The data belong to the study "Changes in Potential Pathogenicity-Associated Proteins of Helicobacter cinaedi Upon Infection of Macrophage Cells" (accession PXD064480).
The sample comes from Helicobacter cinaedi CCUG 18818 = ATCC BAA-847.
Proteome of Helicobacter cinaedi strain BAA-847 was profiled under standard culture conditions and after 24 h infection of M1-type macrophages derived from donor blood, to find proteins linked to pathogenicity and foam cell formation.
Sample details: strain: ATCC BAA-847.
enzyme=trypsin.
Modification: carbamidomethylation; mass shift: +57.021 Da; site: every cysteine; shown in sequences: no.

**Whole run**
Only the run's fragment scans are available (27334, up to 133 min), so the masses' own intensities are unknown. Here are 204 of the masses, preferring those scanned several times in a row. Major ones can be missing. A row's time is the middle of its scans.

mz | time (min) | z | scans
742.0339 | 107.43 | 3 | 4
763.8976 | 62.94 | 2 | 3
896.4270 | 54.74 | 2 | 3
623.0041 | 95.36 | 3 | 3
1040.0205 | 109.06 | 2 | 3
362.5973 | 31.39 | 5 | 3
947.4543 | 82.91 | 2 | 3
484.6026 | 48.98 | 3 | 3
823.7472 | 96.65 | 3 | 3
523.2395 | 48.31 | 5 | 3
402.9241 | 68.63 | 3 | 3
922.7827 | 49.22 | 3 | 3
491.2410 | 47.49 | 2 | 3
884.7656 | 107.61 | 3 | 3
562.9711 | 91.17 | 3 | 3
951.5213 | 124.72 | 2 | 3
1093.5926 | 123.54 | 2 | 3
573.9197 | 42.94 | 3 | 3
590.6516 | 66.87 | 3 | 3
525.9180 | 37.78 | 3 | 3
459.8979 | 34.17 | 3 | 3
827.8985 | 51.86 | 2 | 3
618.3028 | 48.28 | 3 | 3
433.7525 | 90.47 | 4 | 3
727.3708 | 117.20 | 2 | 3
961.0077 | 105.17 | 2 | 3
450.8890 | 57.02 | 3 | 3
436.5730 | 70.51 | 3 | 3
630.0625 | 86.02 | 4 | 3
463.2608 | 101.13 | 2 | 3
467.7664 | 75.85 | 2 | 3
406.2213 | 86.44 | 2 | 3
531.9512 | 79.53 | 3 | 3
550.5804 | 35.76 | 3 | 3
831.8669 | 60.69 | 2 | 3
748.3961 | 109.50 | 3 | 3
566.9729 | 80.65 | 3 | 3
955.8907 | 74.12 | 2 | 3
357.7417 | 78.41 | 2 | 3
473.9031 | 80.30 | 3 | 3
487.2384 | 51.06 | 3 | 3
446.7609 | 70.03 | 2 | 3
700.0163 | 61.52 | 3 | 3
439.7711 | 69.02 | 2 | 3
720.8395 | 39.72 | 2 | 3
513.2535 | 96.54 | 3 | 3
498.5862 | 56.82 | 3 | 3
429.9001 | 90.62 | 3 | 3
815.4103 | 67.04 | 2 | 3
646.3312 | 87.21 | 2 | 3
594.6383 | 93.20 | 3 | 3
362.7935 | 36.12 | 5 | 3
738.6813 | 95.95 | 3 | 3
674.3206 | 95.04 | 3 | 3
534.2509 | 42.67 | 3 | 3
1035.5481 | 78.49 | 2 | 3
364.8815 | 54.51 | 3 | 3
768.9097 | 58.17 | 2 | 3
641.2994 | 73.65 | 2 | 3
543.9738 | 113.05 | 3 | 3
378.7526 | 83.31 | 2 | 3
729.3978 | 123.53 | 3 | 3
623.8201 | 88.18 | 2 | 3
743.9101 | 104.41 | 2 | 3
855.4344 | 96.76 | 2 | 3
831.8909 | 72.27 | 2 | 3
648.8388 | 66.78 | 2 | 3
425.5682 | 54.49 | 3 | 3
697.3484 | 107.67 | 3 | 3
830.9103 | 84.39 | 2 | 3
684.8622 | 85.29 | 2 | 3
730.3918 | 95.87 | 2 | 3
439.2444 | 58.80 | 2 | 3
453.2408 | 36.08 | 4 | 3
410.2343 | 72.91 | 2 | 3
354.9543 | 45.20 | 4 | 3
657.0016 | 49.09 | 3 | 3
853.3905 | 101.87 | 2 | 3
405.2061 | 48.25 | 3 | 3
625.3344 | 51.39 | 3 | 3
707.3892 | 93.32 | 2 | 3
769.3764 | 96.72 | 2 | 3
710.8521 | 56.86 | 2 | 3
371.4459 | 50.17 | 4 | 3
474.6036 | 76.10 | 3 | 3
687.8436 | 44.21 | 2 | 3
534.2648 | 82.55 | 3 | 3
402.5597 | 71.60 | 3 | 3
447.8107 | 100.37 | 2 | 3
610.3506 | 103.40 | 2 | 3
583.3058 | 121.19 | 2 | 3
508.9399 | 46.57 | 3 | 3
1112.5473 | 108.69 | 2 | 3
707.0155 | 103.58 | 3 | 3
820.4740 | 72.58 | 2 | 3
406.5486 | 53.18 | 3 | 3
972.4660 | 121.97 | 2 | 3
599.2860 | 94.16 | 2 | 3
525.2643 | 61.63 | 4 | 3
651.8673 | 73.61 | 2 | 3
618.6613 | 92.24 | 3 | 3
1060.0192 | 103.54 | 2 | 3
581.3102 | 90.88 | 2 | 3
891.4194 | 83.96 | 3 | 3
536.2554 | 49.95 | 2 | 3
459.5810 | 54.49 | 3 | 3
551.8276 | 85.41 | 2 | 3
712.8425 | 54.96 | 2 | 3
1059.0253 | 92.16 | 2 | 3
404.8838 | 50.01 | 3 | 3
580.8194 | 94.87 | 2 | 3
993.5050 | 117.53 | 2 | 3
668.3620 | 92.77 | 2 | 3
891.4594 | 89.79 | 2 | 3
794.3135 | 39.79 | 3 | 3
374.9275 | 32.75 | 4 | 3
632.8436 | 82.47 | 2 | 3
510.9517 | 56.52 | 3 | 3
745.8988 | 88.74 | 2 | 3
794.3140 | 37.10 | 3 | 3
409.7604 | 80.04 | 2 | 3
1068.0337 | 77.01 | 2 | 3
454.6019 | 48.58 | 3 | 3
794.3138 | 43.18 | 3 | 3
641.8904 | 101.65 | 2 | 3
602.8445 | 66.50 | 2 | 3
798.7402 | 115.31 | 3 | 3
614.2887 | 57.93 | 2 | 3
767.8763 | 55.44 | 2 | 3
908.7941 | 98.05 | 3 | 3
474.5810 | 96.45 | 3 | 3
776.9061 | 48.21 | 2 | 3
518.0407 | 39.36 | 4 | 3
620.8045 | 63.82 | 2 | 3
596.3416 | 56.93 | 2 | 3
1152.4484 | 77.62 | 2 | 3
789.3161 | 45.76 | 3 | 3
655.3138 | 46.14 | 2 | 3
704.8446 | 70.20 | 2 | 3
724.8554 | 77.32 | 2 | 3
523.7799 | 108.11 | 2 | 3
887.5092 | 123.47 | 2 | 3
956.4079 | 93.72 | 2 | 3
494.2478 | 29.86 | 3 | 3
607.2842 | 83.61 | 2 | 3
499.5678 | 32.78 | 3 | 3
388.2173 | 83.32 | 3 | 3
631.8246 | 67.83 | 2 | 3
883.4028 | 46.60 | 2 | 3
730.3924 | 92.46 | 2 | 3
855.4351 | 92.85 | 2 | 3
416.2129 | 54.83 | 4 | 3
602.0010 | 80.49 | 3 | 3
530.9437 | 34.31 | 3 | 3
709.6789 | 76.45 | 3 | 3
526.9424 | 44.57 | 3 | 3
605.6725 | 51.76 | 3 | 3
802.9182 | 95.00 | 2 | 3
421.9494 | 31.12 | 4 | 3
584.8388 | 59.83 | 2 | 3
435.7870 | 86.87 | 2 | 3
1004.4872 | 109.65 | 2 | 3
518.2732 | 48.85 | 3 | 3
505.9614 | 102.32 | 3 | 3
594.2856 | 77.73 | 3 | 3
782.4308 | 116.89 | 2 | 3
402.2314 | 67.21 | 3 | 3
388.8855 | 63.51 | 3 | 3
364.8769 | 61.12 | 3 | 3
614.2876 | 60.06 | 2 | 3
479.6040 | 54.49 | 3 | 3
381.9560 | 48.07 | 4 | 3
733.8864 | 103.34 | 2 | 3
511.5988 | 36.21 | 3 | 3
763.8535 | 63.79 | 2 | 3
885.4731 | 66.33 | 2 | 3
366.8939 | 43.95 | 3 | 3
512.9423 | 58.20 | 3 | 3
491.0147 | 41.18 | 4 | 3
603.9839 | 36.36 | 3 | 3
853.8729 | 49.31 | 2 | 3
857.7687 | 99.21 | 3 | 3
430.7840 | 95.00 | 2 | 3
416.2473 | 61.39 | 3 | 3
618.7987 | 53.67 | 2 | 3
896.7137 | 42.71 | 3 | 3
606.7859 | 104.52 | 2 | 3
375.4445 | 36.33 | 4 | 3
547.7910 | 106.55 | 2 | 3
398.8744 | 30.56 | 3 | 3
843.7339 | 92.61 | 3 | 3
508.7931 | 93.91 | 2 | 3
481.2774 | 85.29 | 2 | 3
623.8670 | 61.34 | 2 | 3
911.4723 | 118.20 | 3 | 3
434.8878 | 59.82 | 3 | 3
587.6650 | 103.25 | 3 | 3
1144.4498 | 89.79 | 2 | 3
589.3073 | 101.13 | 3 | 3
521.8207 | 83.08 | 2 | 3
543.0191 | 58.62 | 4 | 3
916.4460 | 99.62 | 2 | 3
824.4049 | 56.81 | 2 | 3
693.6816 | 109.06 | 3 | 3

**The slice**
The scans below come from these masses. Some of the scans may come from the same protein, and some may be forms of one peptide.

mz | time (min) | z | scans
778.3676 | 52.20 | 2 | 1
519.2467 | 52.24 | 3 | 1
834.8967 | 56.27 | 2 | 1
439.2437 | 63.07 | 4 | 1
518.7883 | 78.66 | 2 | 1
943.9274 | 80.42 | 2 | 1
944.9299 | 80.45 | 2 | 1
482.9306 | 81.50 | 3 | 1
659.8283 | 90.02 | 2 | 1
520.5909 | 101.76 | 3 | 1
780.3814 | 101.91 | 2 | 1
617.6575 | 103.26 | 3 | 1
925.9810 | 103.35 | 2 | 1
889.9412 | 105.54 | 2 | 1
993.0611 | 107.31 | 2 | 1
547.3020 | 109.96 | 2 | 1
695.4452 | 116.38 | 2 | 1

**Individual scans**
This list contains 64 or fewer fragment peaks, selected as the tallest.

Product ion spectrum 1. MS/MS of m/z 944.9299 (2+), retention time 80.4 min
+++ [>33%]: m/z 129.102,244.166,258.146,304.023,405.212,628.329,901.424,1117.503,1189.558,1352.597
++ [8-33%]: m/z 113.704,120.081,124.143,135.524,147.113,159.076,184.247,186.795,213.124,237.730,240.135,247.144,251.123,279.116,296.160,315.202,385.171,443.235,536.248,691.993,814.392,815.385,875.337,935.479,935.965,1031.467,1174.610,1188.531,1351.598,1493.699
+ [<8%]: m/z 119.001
Peptide call: SAVFMYASESGEPTDAPK isolated at M+2
Match probability: 99%
Protein: Alpha-2-macroglobulin family N-terminal region (HCBAA847_0460, A0AAI8QG88)
Peak identities: y1 147.113 | y2 244.166 | y3 315.202 | y6 628.329 | y8 814.392 | y9 901.424 | y11 1117.503 | y12 1188.531 | y13 1351.598 | b2 159.076 | b3 258.146 | b4 405.212 | b5 536.248 | y1-H2O 129.102 | b3-H2O 240.135 | internal VF 247.144 | internal FM-CO 251.123 | internal FM 279.116 | internal GEPT 385.171 | F immonium 120.081 | y13 M+1 1352.597

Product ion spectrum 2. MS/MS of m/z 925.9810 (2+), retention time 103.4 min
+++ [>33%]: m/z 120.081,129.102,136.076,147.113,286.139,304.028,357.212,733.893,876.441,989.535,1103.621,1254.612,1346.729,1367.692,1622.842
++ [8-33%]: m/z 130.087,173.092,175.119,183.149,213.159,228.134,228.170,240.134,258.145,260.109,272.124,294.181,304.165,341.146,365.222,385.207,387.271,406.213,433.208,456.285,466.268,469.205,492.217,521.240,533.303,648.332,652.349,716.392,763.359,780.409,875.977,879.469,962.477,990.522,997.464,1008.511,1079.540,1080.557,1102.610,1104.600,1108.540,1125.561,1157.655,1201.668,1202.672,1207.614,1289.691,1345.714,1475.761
Peptide call: LGDVVLEKDFTLDMQK
Match probability: 99%
Protein: Alpha-2-macroglobulin family N-terminal region (HCBAA847_0460, A0AAI8QG88)
Peak identities: y1 147.113 | y3 406.213 | y4 521.240 | y8 997.464 | y9 1125.561 | y10 1254.612 | y11 1367.692 | y12^2+ 733.893 | b3 286.139 | b4 385.207 | y1-H2O 129.102 | y1-NH3 130.087 | y9-NH3 1108.540 | b5-H2O 466.268 | a3 258.145 | a4 357.212 | internal GDV 272.124 | F immonium 120.081

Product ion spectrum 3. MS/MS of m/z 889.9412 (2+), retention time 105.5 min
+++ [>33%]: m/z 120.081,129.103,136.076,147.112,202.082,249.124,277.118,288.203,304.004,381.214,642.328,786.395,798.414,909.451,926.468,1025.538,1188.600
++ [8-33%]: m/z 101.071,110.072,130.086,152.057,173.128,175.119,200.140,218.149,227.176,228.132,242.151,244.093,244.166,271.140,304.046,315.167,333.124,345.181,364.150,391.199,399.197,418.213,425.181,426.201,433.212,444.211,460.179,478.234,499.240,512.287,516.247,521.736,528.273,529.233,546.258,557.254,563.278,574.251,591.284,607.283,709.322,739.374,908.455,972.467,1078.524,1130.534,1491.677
Peptide call: FESNLYVQGVNFYAK
Match probability: 99%
Protein: Alpha-2-macroglobulin family N-terminal region (HCBAA847_0460, A0AAI8QG88)
Peak identities: y1 147.112 | y2 218.149 | y3 381.214 | y4 528.273 | y5 642.328 | y7 798.414 | y8 926.468 | y9 1025.538 | y10 1188.600 | b2 277.118 | b3 364.150 | b5 591.284 | y1-H2O 129.103 | y1-NH3 130.086 | y2-H2O 200.140 | y7-NH3^2+ 391.199 | y8-NH3 909.451 | b4-H2O 460.179 | b5-NH3 574.251 | a2 249.124 | a5 563.278 | internal SN 202.082 | internal NL 228.132 | internal GVN 271.140 | internal SNL 315.167 | internal QGVN 399.197 | internal NFY 425.181 | internal ESNL 444.211 | Q immonium 101.071 | F immonium 120.081 | Y immonium 136.076

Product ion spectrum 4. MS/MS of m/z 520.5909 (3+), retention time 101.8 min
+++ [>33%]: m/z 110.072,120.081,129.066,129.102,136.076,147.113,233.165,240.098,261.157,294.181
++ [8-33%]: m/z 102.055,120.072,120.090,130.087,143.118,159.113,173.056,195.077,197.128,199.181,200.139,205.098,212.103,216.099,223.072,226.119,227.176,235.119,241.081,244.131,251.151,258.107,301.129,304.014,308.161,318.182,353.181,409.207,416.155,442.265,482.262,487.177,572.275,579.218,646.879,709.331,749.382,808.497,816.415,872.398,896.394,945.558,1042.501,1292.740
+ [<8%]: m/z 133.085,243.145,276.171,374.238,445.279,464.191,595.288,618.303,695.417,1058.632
Peptide call: EQLFGLYHYDFK
Match probability: 99%
Protein: Alpha-2-macroglobulin family N-terminal region (HCBAA847_0460, A0AAI8QG88)
Peak identities: y1 147.113 | y2 294.181 | y3 409.207 | y4 572.275 | y5 709.331 | y6 872.398 | y8 1042.501 | y9^2+ 595.288 | b2 258.107 | y1-H2O 129.102 | y1-NH3 130.087 | y2-H2O 276.171 | b2-H2O 240.098 | b2-NH3 241.081 | b3-H2O 353.181 | a1 102.055 | internal FG 205.098 | internal YH 301.129 | internal LFG 318.182 | internal HYD 416.155 | internal YHY 464.191 | internal YHYD 579.218 | H immonium 110.072 | F immonium 120.081 | Y immonium 136.076

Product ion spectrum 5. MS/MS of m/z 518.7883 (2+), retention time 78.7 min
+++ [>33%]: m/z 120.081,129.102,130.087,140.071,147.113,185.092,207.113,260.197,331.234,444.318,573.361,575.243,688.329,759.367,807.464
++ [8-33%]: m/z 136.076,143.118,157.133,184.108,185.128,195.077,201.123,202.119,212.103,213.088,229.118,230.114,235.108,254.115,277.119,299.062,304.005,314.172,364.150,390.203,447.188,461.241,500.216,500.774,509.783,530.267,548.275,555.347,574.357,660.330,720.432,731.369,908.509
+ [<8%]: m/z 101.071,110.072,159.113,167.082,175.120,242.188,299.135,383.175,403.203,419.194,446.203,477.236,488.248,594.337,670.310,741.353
Peptide call: QTSFELALK
Match probability: 99%
Protein: Alpha-2-macroglobulin family N-terminal region (HCBAA847_0460, A0AAI8QG88)
Peak identities: y1 147.113 | y2 260.197 | y3 331.234 | y4 444.318 | y5 573.361 | y6 720.432 | y7 807.464 | y8 908.509 | b2 230.114 | y1-H2O 129.102 | y1-NH3 130.087 | y2-H2O 242.188 | y5-H2O 555.347 | b2-H2O 212.103 | b2-NH3 213.088 | b3-H2O 299.135 | b4-H2O 446.203 | b4-NH3 447.188 | b5-H2O 575.243 | b6-H2O 688.329 | b7-H2O 759.367 | a1 101.071 | a2 202.119 | prec-H2O^2+ 509.783 | internal LA-CO 157.133 | internal LA 185.128 | internal SF-CO 207.113 | internal SF 235.108 | internal FE 277.119 | internal ELA 314.172 | internal SFE 364.150 | internal FEL 390.203 | internal FELA 461.241 | internal SFEL 477.236 | F immonium 120.081

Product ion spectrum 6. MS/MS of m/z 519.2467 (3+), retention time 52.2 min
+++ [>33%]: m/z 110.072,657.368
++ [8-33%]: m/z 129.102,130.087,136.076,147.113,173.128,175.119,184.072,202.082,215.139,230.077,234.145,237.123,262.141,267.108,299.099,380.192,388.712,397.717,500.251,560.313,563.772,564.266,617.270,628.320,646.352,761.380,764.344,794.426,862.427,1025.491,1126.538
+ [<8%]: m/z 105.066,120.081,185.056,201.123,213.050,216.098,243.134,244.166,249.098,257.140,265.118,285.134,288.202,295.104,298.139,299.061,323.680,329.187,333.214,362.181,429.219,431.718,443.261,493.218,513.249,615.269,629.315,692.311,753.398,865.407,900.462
Peptide call: NDSITYTDIRDDK
Match probability: 99%
Protein: Alpha-2-macroglobulin family N-terminal region (HCBAA847_0460, A0AAI8QG88)
Peak identities: y1 147.113 | y2 262.141 | y5 646.352 | y5^2+ 323.680 | y6 761.380 | y7 862.427 | y7^2+ 431.718 | y8 1025.491 | y8^2+ 513.249 | y9 1126.538 | y9^2+ 563.772 | b2 230.077 | y1-H2O 129.102 | y1-NH3 130.087 | b2-NH3 213.050 | b3-H2O 299.099 | a2 202.082 | Y immonium 136.076

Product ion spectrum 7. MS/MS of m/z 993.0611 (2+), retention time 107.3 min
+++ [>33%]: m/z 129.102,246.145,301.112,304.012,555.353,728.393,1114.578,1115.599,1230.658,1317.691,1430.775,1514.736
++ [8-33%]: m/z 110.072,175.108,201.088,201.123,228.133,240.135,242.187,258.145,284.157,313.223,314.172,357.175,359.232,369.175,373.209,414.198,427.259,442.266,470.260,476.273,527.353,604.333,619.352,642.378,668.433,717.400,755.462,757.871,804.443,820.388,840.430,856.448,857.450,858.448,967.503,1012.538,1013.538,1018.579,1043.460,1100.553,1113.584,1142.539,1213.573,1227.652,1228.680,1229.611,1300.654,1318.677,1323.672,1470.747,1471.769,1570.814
Peptide call: IKAEILSPDTLSLQSLEK
Match probability: 99%
Protein: Alpha-2-macroglobulin family N-terminal region (HCBAA847_0460, A0AAI8QG88)
Peak identities: y4 476.273 | y5 604.333 | y7 804.443 | y9 1018.579 | y11 1230.658 | y12 1317.691 | y13 1430.775 | b2 242.187 | b3 313.223 | b4 442.266 | b5 555.353 | b6 668.433 | b7 755.462 | y1-H2O 129.102 | y2-H2O 258.145 | y10-H2O 1115.599 | y12-NH3 1300.654 | a5 527.353 | internal AEI 314.172 | internal AEIL 427.259
Looks chimeric with: NGEIVDQITGVQPEDVIR/2 at m/z 991.51, with b3 301.112 | b4 414.198 | y6 728.393 | y7 856.448 | y9 1012.538 | y10 1113.584

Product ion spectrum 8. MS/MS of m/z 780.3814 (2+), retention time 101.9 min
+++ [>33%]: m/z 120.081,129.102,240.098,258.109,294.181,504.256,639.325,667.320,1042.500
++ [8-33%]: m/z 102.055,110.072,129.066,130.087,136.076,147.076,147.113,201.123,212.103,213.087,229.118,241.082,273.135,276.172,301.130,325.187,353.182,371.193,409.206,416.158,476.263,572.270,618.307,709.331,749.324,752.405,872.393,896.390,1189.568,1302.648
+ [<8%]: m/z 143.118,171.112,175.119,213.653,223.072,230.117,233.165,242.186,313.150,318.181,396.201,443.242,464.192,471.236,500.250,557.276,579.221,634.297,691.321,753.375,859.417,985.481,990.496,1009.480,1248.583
The same neutral mass as scan 4, in a different charge state and at about the same time. Shared peaks include that scan's b2, y1, y2, y3, y4, y5, y6 and y8.
Peptide call: EQLFGLYHYDFK
Match probability: 99%
Protein: Alpha-2-macroglobulin family N-terminal region (HCBAA847_0460, A0AAI8QG88)
Peak identities: y1 147.113 | y2 294.181 | y3 409.206 | y4 572.270 | y5 709.331 | y6 872.393 | y7 985.481 | y8 1042.500 | y9 1189.568 | y10 1302.648 | b2 258.109 | b3 371.193 | y1-H2O 129.102 | y1-NH3 130.087 | y2-H2O 276.172 | y5-H2O 691.321 | b2-H2O 240.098 | b2-NH3 241.082 | b3-H2O 353.182 | b4-H2O 500.250 | b5-H2O 557.276 | a1 102.055 | internal GL-CO 143.118 | internal GL 171.112 | internal YH-CO 273.135 | internal YH 301.130 | internal LFG 318.181 | internal HYD 416.158 | internal YHY 464.192 | internal GLYH 471.236 | internal YHYD 579.221 | H immonium 110.072 | F immonium 120.081 | Y immonium 136.076

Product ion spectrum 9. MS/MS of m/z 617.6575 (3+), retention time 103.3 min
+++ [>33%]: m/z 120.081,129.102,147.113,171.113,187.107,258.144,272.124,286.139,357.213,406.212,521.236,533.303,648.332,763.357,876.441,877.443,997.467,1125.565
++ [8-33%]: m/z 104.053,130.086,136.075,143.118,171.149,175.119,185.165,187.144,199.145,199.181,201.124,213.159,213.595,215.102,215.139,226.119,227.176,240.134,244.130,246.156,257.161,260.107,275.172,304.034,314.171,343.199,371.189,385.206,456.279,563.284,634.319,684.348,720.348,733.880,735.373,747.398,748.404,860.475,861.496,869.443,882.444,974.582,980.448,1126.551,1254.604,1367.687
Same neutral mass as scan 2, at another charge and at about the same time. Shared peaks include scan 2's y1, y3, y4, y8, y9, y10, y11 and y12^2+.
Peptide call: LGDVVLEKDFTLDMQK
Match probability: 99%
Protein: Alpha-2-macroglobulin family N-terminal region (HCBAA847_0460, A0AAI8QG88)
Peak identities: y1 147.113 | y2 275.172 | y3 406.212 | y4 521.236 | y5 634.319 | y6 735.373 | y7 882.444 | y8 997.467 | y9 1125.565 | y9^2+ 563.284 | y10 1254.604 | y11 1367.687 | y11^2+ 684.348 | y12^2+ 733.880 | y15^2+ 869.443 | b2 171.113 | b3 286.139 | b4 385.206 | y1-H2O 129.102 | y1-NH3 130.086 | y2-H2O 257.161 | y8-NH3 980.448 | a2 143.118 | a3 258.144 | a4 357.213 | internal VV-CO 171.149 | internal VL-CO 185.165 | internal DV-CO 187.107 | internal TL-CO 187.144 | internal VV 199.145 | internal VL 213.159 | internal DV 215.102 | internal TL 215.139 | internal KD 244.130 | internal MQ 260.107 | internal GDV 272.124 | internal DVV 314.171 | internal GDVV 371.189 | M immonium 104.053 | F immonium 120.081
Looks chimeric with: VKFEGSVLILDDSSIAR/3 at m/z 617.01, with y1 175.119 | y2 246.156 | y5 533.303 | b6 648.332 | y7 763.357 | y8 876.441

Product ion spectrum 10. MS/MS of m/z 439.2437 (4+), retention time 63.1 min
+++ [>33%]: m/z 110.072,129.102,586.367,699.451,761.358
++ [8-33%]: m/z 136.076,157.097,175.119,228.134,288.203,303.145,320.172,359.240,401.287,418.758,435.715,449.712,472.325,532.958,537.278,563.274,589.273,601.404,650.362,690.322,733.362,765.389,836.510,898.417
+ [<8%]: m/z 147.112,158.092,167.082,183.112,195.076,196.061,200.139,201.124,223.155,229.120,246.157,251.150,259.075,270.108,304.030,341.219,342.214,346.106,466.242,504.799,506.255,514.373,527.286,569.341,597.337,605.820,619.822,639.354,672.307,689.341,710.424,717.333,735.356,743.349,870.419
Peptide call: GVYRPGDTAHINIIAR isolated at M+1
Match probability: 99%
Protein: Alpha-2-macroglobulin family N-terminal region (HCBAA847_0460, A0AAI8QG88)
Peak identities: y1 175.119 | y2 246.157 | y3 359.240 | y4 472.325 | y5 586.367 | y6 699.451 | y7 836.510 | y7^2+ 418.758 | y9^2+ 504.799 | y12^2+ 639.354 | y14^3+ 532.958 | b2 157.097 | y1-NH3 158.092 | y3-NH3 342.214 | y5-NH3 569.341 | a2 129.102 | internal IN-CO 200.139 | internal HI-CO 223.155 | internal IN 228.134 | internal HI 251.150 | internal PGD 270.108 | internal YR 320.172 | internal INI 341.219 | H immonium 110.072 | Y immonium 136.076

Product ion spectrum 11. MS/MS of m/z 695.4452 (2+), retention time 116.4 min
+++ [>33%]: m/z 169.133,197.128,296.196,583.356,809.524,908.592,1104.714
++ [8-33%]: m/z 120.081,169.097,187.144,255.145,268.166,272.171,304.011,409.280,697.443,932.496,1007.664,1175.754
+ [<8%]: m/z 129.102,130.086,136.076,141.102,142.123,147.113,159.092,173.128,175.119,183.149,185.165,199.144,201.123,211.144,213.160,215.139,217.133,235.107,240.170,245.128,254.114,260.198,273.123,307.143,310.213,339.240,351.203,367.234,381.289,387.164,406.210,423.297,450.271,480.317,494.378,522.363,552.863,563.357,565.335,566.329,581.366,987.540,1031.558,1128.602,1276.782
Peptide call: ITAPVVLLPTLPR
Match probability: 99%
Protein: Alpha-2-macroglobulin family N-terminal region (HCBAA847_0460, A0AAI8QG88)
Peak identities: y1 175.119 | y2 272.171 | y5 583.356 | y7 809.524 | y8 908.592 | y9 1007.664 | y10 1104.714 | y10^2+ 552.863 | y11 1175.754 | b2 215.139 | b6 581.366 | y2-NH3 255.145 | y5-NH3 566.329 | b2-H2O 197.128 | b3-H2O 268.166 | b6-H2O 563.357 | a2 187.144 | internal AP-CO 141.102 | internal AP 169.097 | internal LP-CO 183.149 | internal VL-CO 185.165 | internal VV 199.144 | internal LP 211.144 | internal VL 213.160 | internal PVV 296.196 | internal APVV 367.234 | internal PVVL 409.280 | internal VLLP 423.297 | internal PVVLL 522.363

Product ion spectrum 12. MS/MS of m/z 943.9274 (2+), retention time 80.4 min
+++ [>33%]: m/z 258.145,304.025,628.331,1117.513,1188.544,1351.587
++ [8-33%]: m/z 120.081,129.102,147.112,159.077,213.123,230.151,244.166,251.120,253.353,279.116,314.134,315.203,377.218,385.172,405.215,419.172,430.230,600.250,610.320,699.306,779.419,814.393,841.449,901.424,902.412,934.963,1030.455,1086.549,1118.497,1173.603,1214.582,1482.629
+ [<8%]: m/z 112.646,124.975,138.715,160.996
Peptide call: SAVFMYASESGEPTDAPK
Match probability: 99%
Protein: Alpha-2-macroglobulin family N-terminal region (HCBAA847_0460, A0AAI8QG88)
Peak identities: y1 147.112 | y2 244.166 | y3 315.203 | y4 430.230 | y6 628.331 | y8 814.393 | y9 901.424 | y10 1030.455 | y11 1117.513 | y12 1188.544 | y13 1351.587 | y14 1482.629 | b2 159.077 | b3 258.145 | b4 405.215 | b6 699.306 | y1-H2O 129.102 | y6-H2O 610.320 | a3 230.151 | a4 377.218 | internal FM-CO 251.120 | internal FM 279.116 | internal PTD 314.134 | internal GEPT 385.172 | F immonium 120.081

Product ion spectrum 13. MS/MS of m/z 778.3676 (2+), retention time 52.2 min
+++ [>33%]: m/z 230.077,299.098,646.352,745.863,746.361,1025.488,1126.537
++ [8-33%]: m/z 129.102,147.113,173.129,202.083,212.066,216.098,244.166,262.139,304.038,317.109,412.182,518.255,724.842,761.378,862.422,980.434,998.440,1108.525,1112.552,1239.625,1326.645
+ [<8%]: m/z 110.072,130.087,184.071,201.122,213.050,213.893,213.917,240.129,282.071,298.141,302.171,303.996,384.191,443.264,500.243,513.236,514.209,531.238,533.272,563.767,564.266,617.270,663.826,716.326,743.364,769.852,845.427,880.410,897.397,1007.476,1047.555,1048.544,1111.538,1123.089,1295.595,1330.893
The same neutral mass as scan 6, in a different charge state and at about the same time. The peaks in common include that scan's y1, y2, y5, y6, y7, y8, y9 and y9^2+.
Peptide call: NDSITYTDIRDDK
Match probability: 99%
Protein: Alpha-2-macroglobulin family N-terminal region (HCBAA847_0460, A0AAI8QG88)
Peak identities: y1 147.113 | y2 262.139 | y4 533.272 | y5 646.352 | y6 761.378 | y7 862.422 | y8 1025.488 | y9 1126.537 | y9^2+ 563.767 | y10 1239.625 | y11 1326.645 | y11^2+ 663.826 | b2 230.077 | b3 317.109 | b5 531.238 | y1-H2O 129.102 | y1-NH3 130.087 | y6-H2O 743.364 | y8-H2O 1007.476 | y9-H2O 1108.525 | b2-H2O 212.066 | b2-NH3 213.050 | b3-H2O 299.098 | b4-H2O 412.182 | b5-H2O 513.236 | b5-NH3 514.209 | a2 202.083 | prec-NH3^2+ 769.852 | internal SI-CO 173.129 | internal SI 201.122 | internal SIT 302.171 | internal DIRD 500.243 | y9^2+ M+1 564.266

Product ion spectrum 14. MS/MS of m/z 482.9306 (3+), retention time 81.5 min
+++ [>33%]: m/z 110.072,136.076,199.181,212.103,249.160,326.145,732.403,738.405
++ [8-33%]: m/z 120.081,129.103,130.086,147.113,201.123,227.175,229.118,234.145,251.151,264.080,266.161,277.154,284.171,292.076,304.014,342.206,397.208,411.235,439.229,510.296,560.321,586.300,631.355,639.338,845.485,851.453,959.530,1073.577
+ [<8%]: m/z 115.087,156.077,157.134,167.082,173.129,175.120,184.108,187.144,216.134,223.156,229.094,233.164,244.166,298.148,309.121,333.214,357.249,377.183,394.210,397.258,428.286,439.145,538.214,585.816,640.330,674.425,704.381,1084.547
Peptide call: IYPNNITAYLHK
Match probability: 99%
Protein: Alpha-2-macroglobulin family N-terminal region (HCBAA847_0460, A0AAI8QG88)
Peak identities: y1 147.113 | y2 284.171 | y3 397.258 | y4 560.321 | y5 631.355 | y6 732.403 | y7 845.485 | y8 959.530 | y9 1073.577 | y10^2+ 585.816 | b2 277.154 | y1-H2O 129.103 | y1-NH3 130.086 | y2-H2O 266.161 | a2 249.160 | internal PNN 326.145 | internal PNNI 439.229 | H immonium 110.072 | Y immonium 136.076
Looks chimeric with: LIVELYSK/2 at m/z 482.79, with b2 227.175 | y2 234.145 | y3 397.208 | y4 510.296 | y5 639.338 | y6 738.405

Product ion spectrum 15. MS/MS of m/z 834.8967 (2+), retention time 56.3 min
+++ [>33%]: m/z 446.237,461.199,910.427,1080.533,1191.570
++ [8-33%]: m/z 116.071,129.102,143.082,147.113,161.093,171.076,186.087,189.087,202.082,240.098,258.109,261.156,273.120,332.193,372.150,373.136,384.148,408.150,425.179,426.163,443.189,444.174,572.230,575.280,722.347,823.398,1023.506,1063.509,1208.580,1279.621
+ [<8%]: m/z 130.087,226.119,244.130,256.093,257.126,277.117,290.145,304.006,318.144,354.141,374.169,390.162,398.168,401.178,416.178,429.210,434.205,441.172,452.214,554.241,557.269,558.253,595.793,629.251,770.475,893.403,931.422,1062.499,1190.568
Peptide call: STSNAQGLSTFENANK
Match probability: 99%
Protein: Alpha-2-macroglobulin family N-terminal region (HCBAA847_0460, A0AAI8QG88)
Peak identities: y1 147.113 | y2 261.156 | y3 332.193 | y4 446.237 | y5 575.280 | y6 722.347 | y7 823.398 | y8 910.427 | y9 1023.506 | y10 1080.533 | y12 1279.621 | b2 189.087 | b4 390.162 | b5 461.199 | y1-H2O 129.102 | y1-NH3 130.087 | y2-NH3 244.130 | y4-NH3 429.210 | y5-H2O 557.269 | y5-NH3 558.253 | y8-NH3 893.403 | y10-NH3 1063.509 | y11-NH3 1191.570 | y11-H2O^2+ 595.793 | b2-H2O 171.076 | b3-H2O 258.109 | b4-H2O 372.150 | b4-NH3 373.136 | b5-H2O 443.189 | b5-NH3 444.174 | b6-NH3 572.230 | b7-NH3 629.251 | a2 161.093 | internal NA 186.087 | internal SN 202.082 | internal AQG 257.126 | internal SNA 273.120 | internal FE 277.117 | internal TSNA 374.169 | internal SNAQ 401.178

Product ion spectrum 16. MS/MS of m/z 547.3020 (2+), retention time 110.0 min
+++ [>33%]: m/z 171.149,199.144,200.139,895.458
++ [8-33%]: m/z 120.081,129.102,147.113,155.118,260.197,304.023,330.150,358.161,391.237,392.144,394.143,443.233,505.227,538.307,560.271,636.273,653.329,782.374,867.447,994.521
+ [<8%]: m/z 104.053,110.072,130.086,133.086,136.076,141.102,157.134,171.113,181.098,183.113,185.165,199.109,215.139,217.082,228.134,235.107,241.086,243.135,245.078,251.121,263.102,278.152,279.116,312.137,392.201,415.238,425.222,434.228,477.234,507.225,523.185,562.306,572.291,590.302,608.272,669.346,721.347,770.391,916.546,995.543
Peptide call: VVLEDFMLK
Match probability: 99%
Protein: Alpha-2-macroglobulin family N-terminal region (HCBAA847_0460, A0AAI8QG88)
Peak identities: y1 147.113 | y2 260.197 | y3 391.237 | y4 538.307 | y5 653.329 | y6 782.374 | y7 895.458 | y8 994.521 | b2 199.144 | y1-H2O 129.102 | y1-NH3 130.086 | a2 171.149 | internal LE-CO 215.139 | internal ED-CO 217.082 | internal DF-CO 235.107 | internal LE 243.135 | internal ED 245.078 | internal FM-CO 251.121 | internal DF 263.102 | internal FM 279.116 | internal LED 358.161 | internal EDF 392.144 | internal FML 392.201 | internal DFM 394.143 | internal LEDF 505.227 | internal DFML 507.225 | internal EDFM 523.185 | M immonium 104.053 | F immonium 120.081
Looks chimeric with: NIPTMLFMK/2 at m/z 547.79, with b2 228.134 | y2 278.152 | y3 425.222 | y5 669.346 | y6 770.391 | y7 867.447

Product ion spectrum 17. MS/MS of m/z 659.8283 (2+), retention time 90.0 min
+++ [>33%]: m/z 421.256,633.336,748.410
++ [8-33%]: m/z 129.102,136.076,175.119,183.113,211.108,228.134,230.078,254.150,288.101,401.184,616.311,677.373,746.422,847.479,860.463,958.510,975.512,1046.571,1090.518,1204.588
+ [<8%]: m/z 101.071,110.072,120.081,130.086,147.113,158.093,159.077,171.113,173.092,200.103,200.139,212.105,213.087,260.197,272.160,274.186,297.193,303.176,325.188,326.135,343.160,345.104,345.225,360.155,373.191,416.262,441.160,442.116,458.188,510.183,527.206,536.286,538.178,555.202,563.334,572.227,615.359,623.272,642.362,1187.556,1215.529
Peptide call: LNDDNLPDFVR isolated at M+1
Match probability: 99%
Protein: Alpha-2-macroglobulin family N-terminal region (HCBAA847_0460, A0AAI8QG88)
Peak identities: y1 175.119 | y2 274.186 | y3 421.256 | y4 536.286 | y5 633.336 | y6 746.422 | y7 860.463 | y9 1090.518 | b2 228.134 | b3 343.160 | b4 458.188 | b5 572.227 | y1-NH3 158.093 | y5-NH3 616.311 | b2-NH3 211.108 | b3-NH3 326.135 | b4-NH3 441.160 | b5-NH3 555.202 | a2 200.139 | internal PD 213.087 | internal ND 230.078 | internal NLP 325.188 | internal NDD 345.104 | internal PDF 360.155 | F immonium 120.081

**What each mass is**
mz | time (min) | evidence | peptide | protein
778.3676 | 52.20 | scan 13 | NDSITYTDIRDDK | Alpha-2-macroglobulin family N-terminal region (A0AAI8QG88)
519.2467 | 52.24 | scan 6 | NDSITYTDIRDDK | Alpha-2-macroglobulin family N-terminal region (A0AAI8QG88)
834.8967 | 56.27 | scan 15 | STSNAQGLSTFENANK | Alpha-2-macroglobulin family N-terminal region (A0AAI8QG88)
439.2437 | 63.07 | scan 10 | GVYRPGDTAHINIIAR isolated at M+1 | Alpha-2-macroglobulin family N-terminal region (A0AAI8QG88)
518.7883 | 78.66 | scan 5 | QTSFELALK | Alpha-2-macroglobulin family N-terminal region (A0AAI8QG88)
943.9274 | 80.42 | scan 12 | SAVFMYASESGEPTDAPK | Alpha-2-macroglobulin family N-terminal region (A0AAI8QG88)
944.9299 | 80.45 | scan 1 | SAVFMYASESGEPTDAPK isolated at M+2 | Alpha-2-macroglobulin family N-terminal region (A0AAI8QG88)
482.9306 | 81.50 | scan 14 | IYPNNITAYLHK | Alpha-2-macroglobulin family N-terminal region (A0AAI8QG88)
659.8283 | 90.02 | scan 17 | LNDDNLPDFVR isolated at M+1 | Alpha-2-macroglobulin family N-terminal region (A0AAI8QG88)
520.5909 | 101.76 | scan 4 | EQLFGLYHYDFK | Alpha-2-macroglobulin family N-terminal region (A0AAI8QG88)
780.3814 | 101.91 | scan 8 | EQLFGLYHYDFK | Alpha-2-macroglobulin family N-terminal region (A0AAI8QG88)
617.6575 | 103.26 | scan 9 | LGDVVLEKDFTLDMQK | Alpha-2-macroglobulin family N-terminal region (A0AAI8QG88)
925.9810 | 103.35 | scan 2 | LGDVVLEKDFTLDMQK | Alpha-2-macroglobulin family N-terminal region (A0AAI8QG88)
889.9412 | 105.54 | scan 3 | FESNLYVQGVNFYAK | Alpha-2-macroglobulin family N-terminal region (A0AAI8QG88)
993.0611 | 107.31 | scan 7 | IKAEILSPDTLSLQSLEK | Alpha-2-macroglobulin family N-terminal region (A0AAI8QG88)
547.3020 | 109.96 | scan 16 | VVLEDFMLK | Alpha-2-macroglobulin family N-terminal region (A0AAI8QG88)
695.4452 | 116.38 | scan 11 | ITAPVVLLPTLPR | Alpha-2-macroglobulin family N-terminal region (A0AAI8QG88)

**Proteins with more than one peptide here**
- Scans 1, 2, 3, 4, 5, 6, 7, 8, 9, 10, 11, 12, 13, 14, 15, 16 and 17: 13 peptides of Alpha-2-macroglobulin family N-terminal region (HCBAA847_0460, A0AAI8QG88). These scans cover residues 383-394, 427-442, 547-562, 608-623, 644-664, 699-716, 740-754, 938-955, 1008-1016, 1216-1228 and 1735-1758 of its 1811 residues.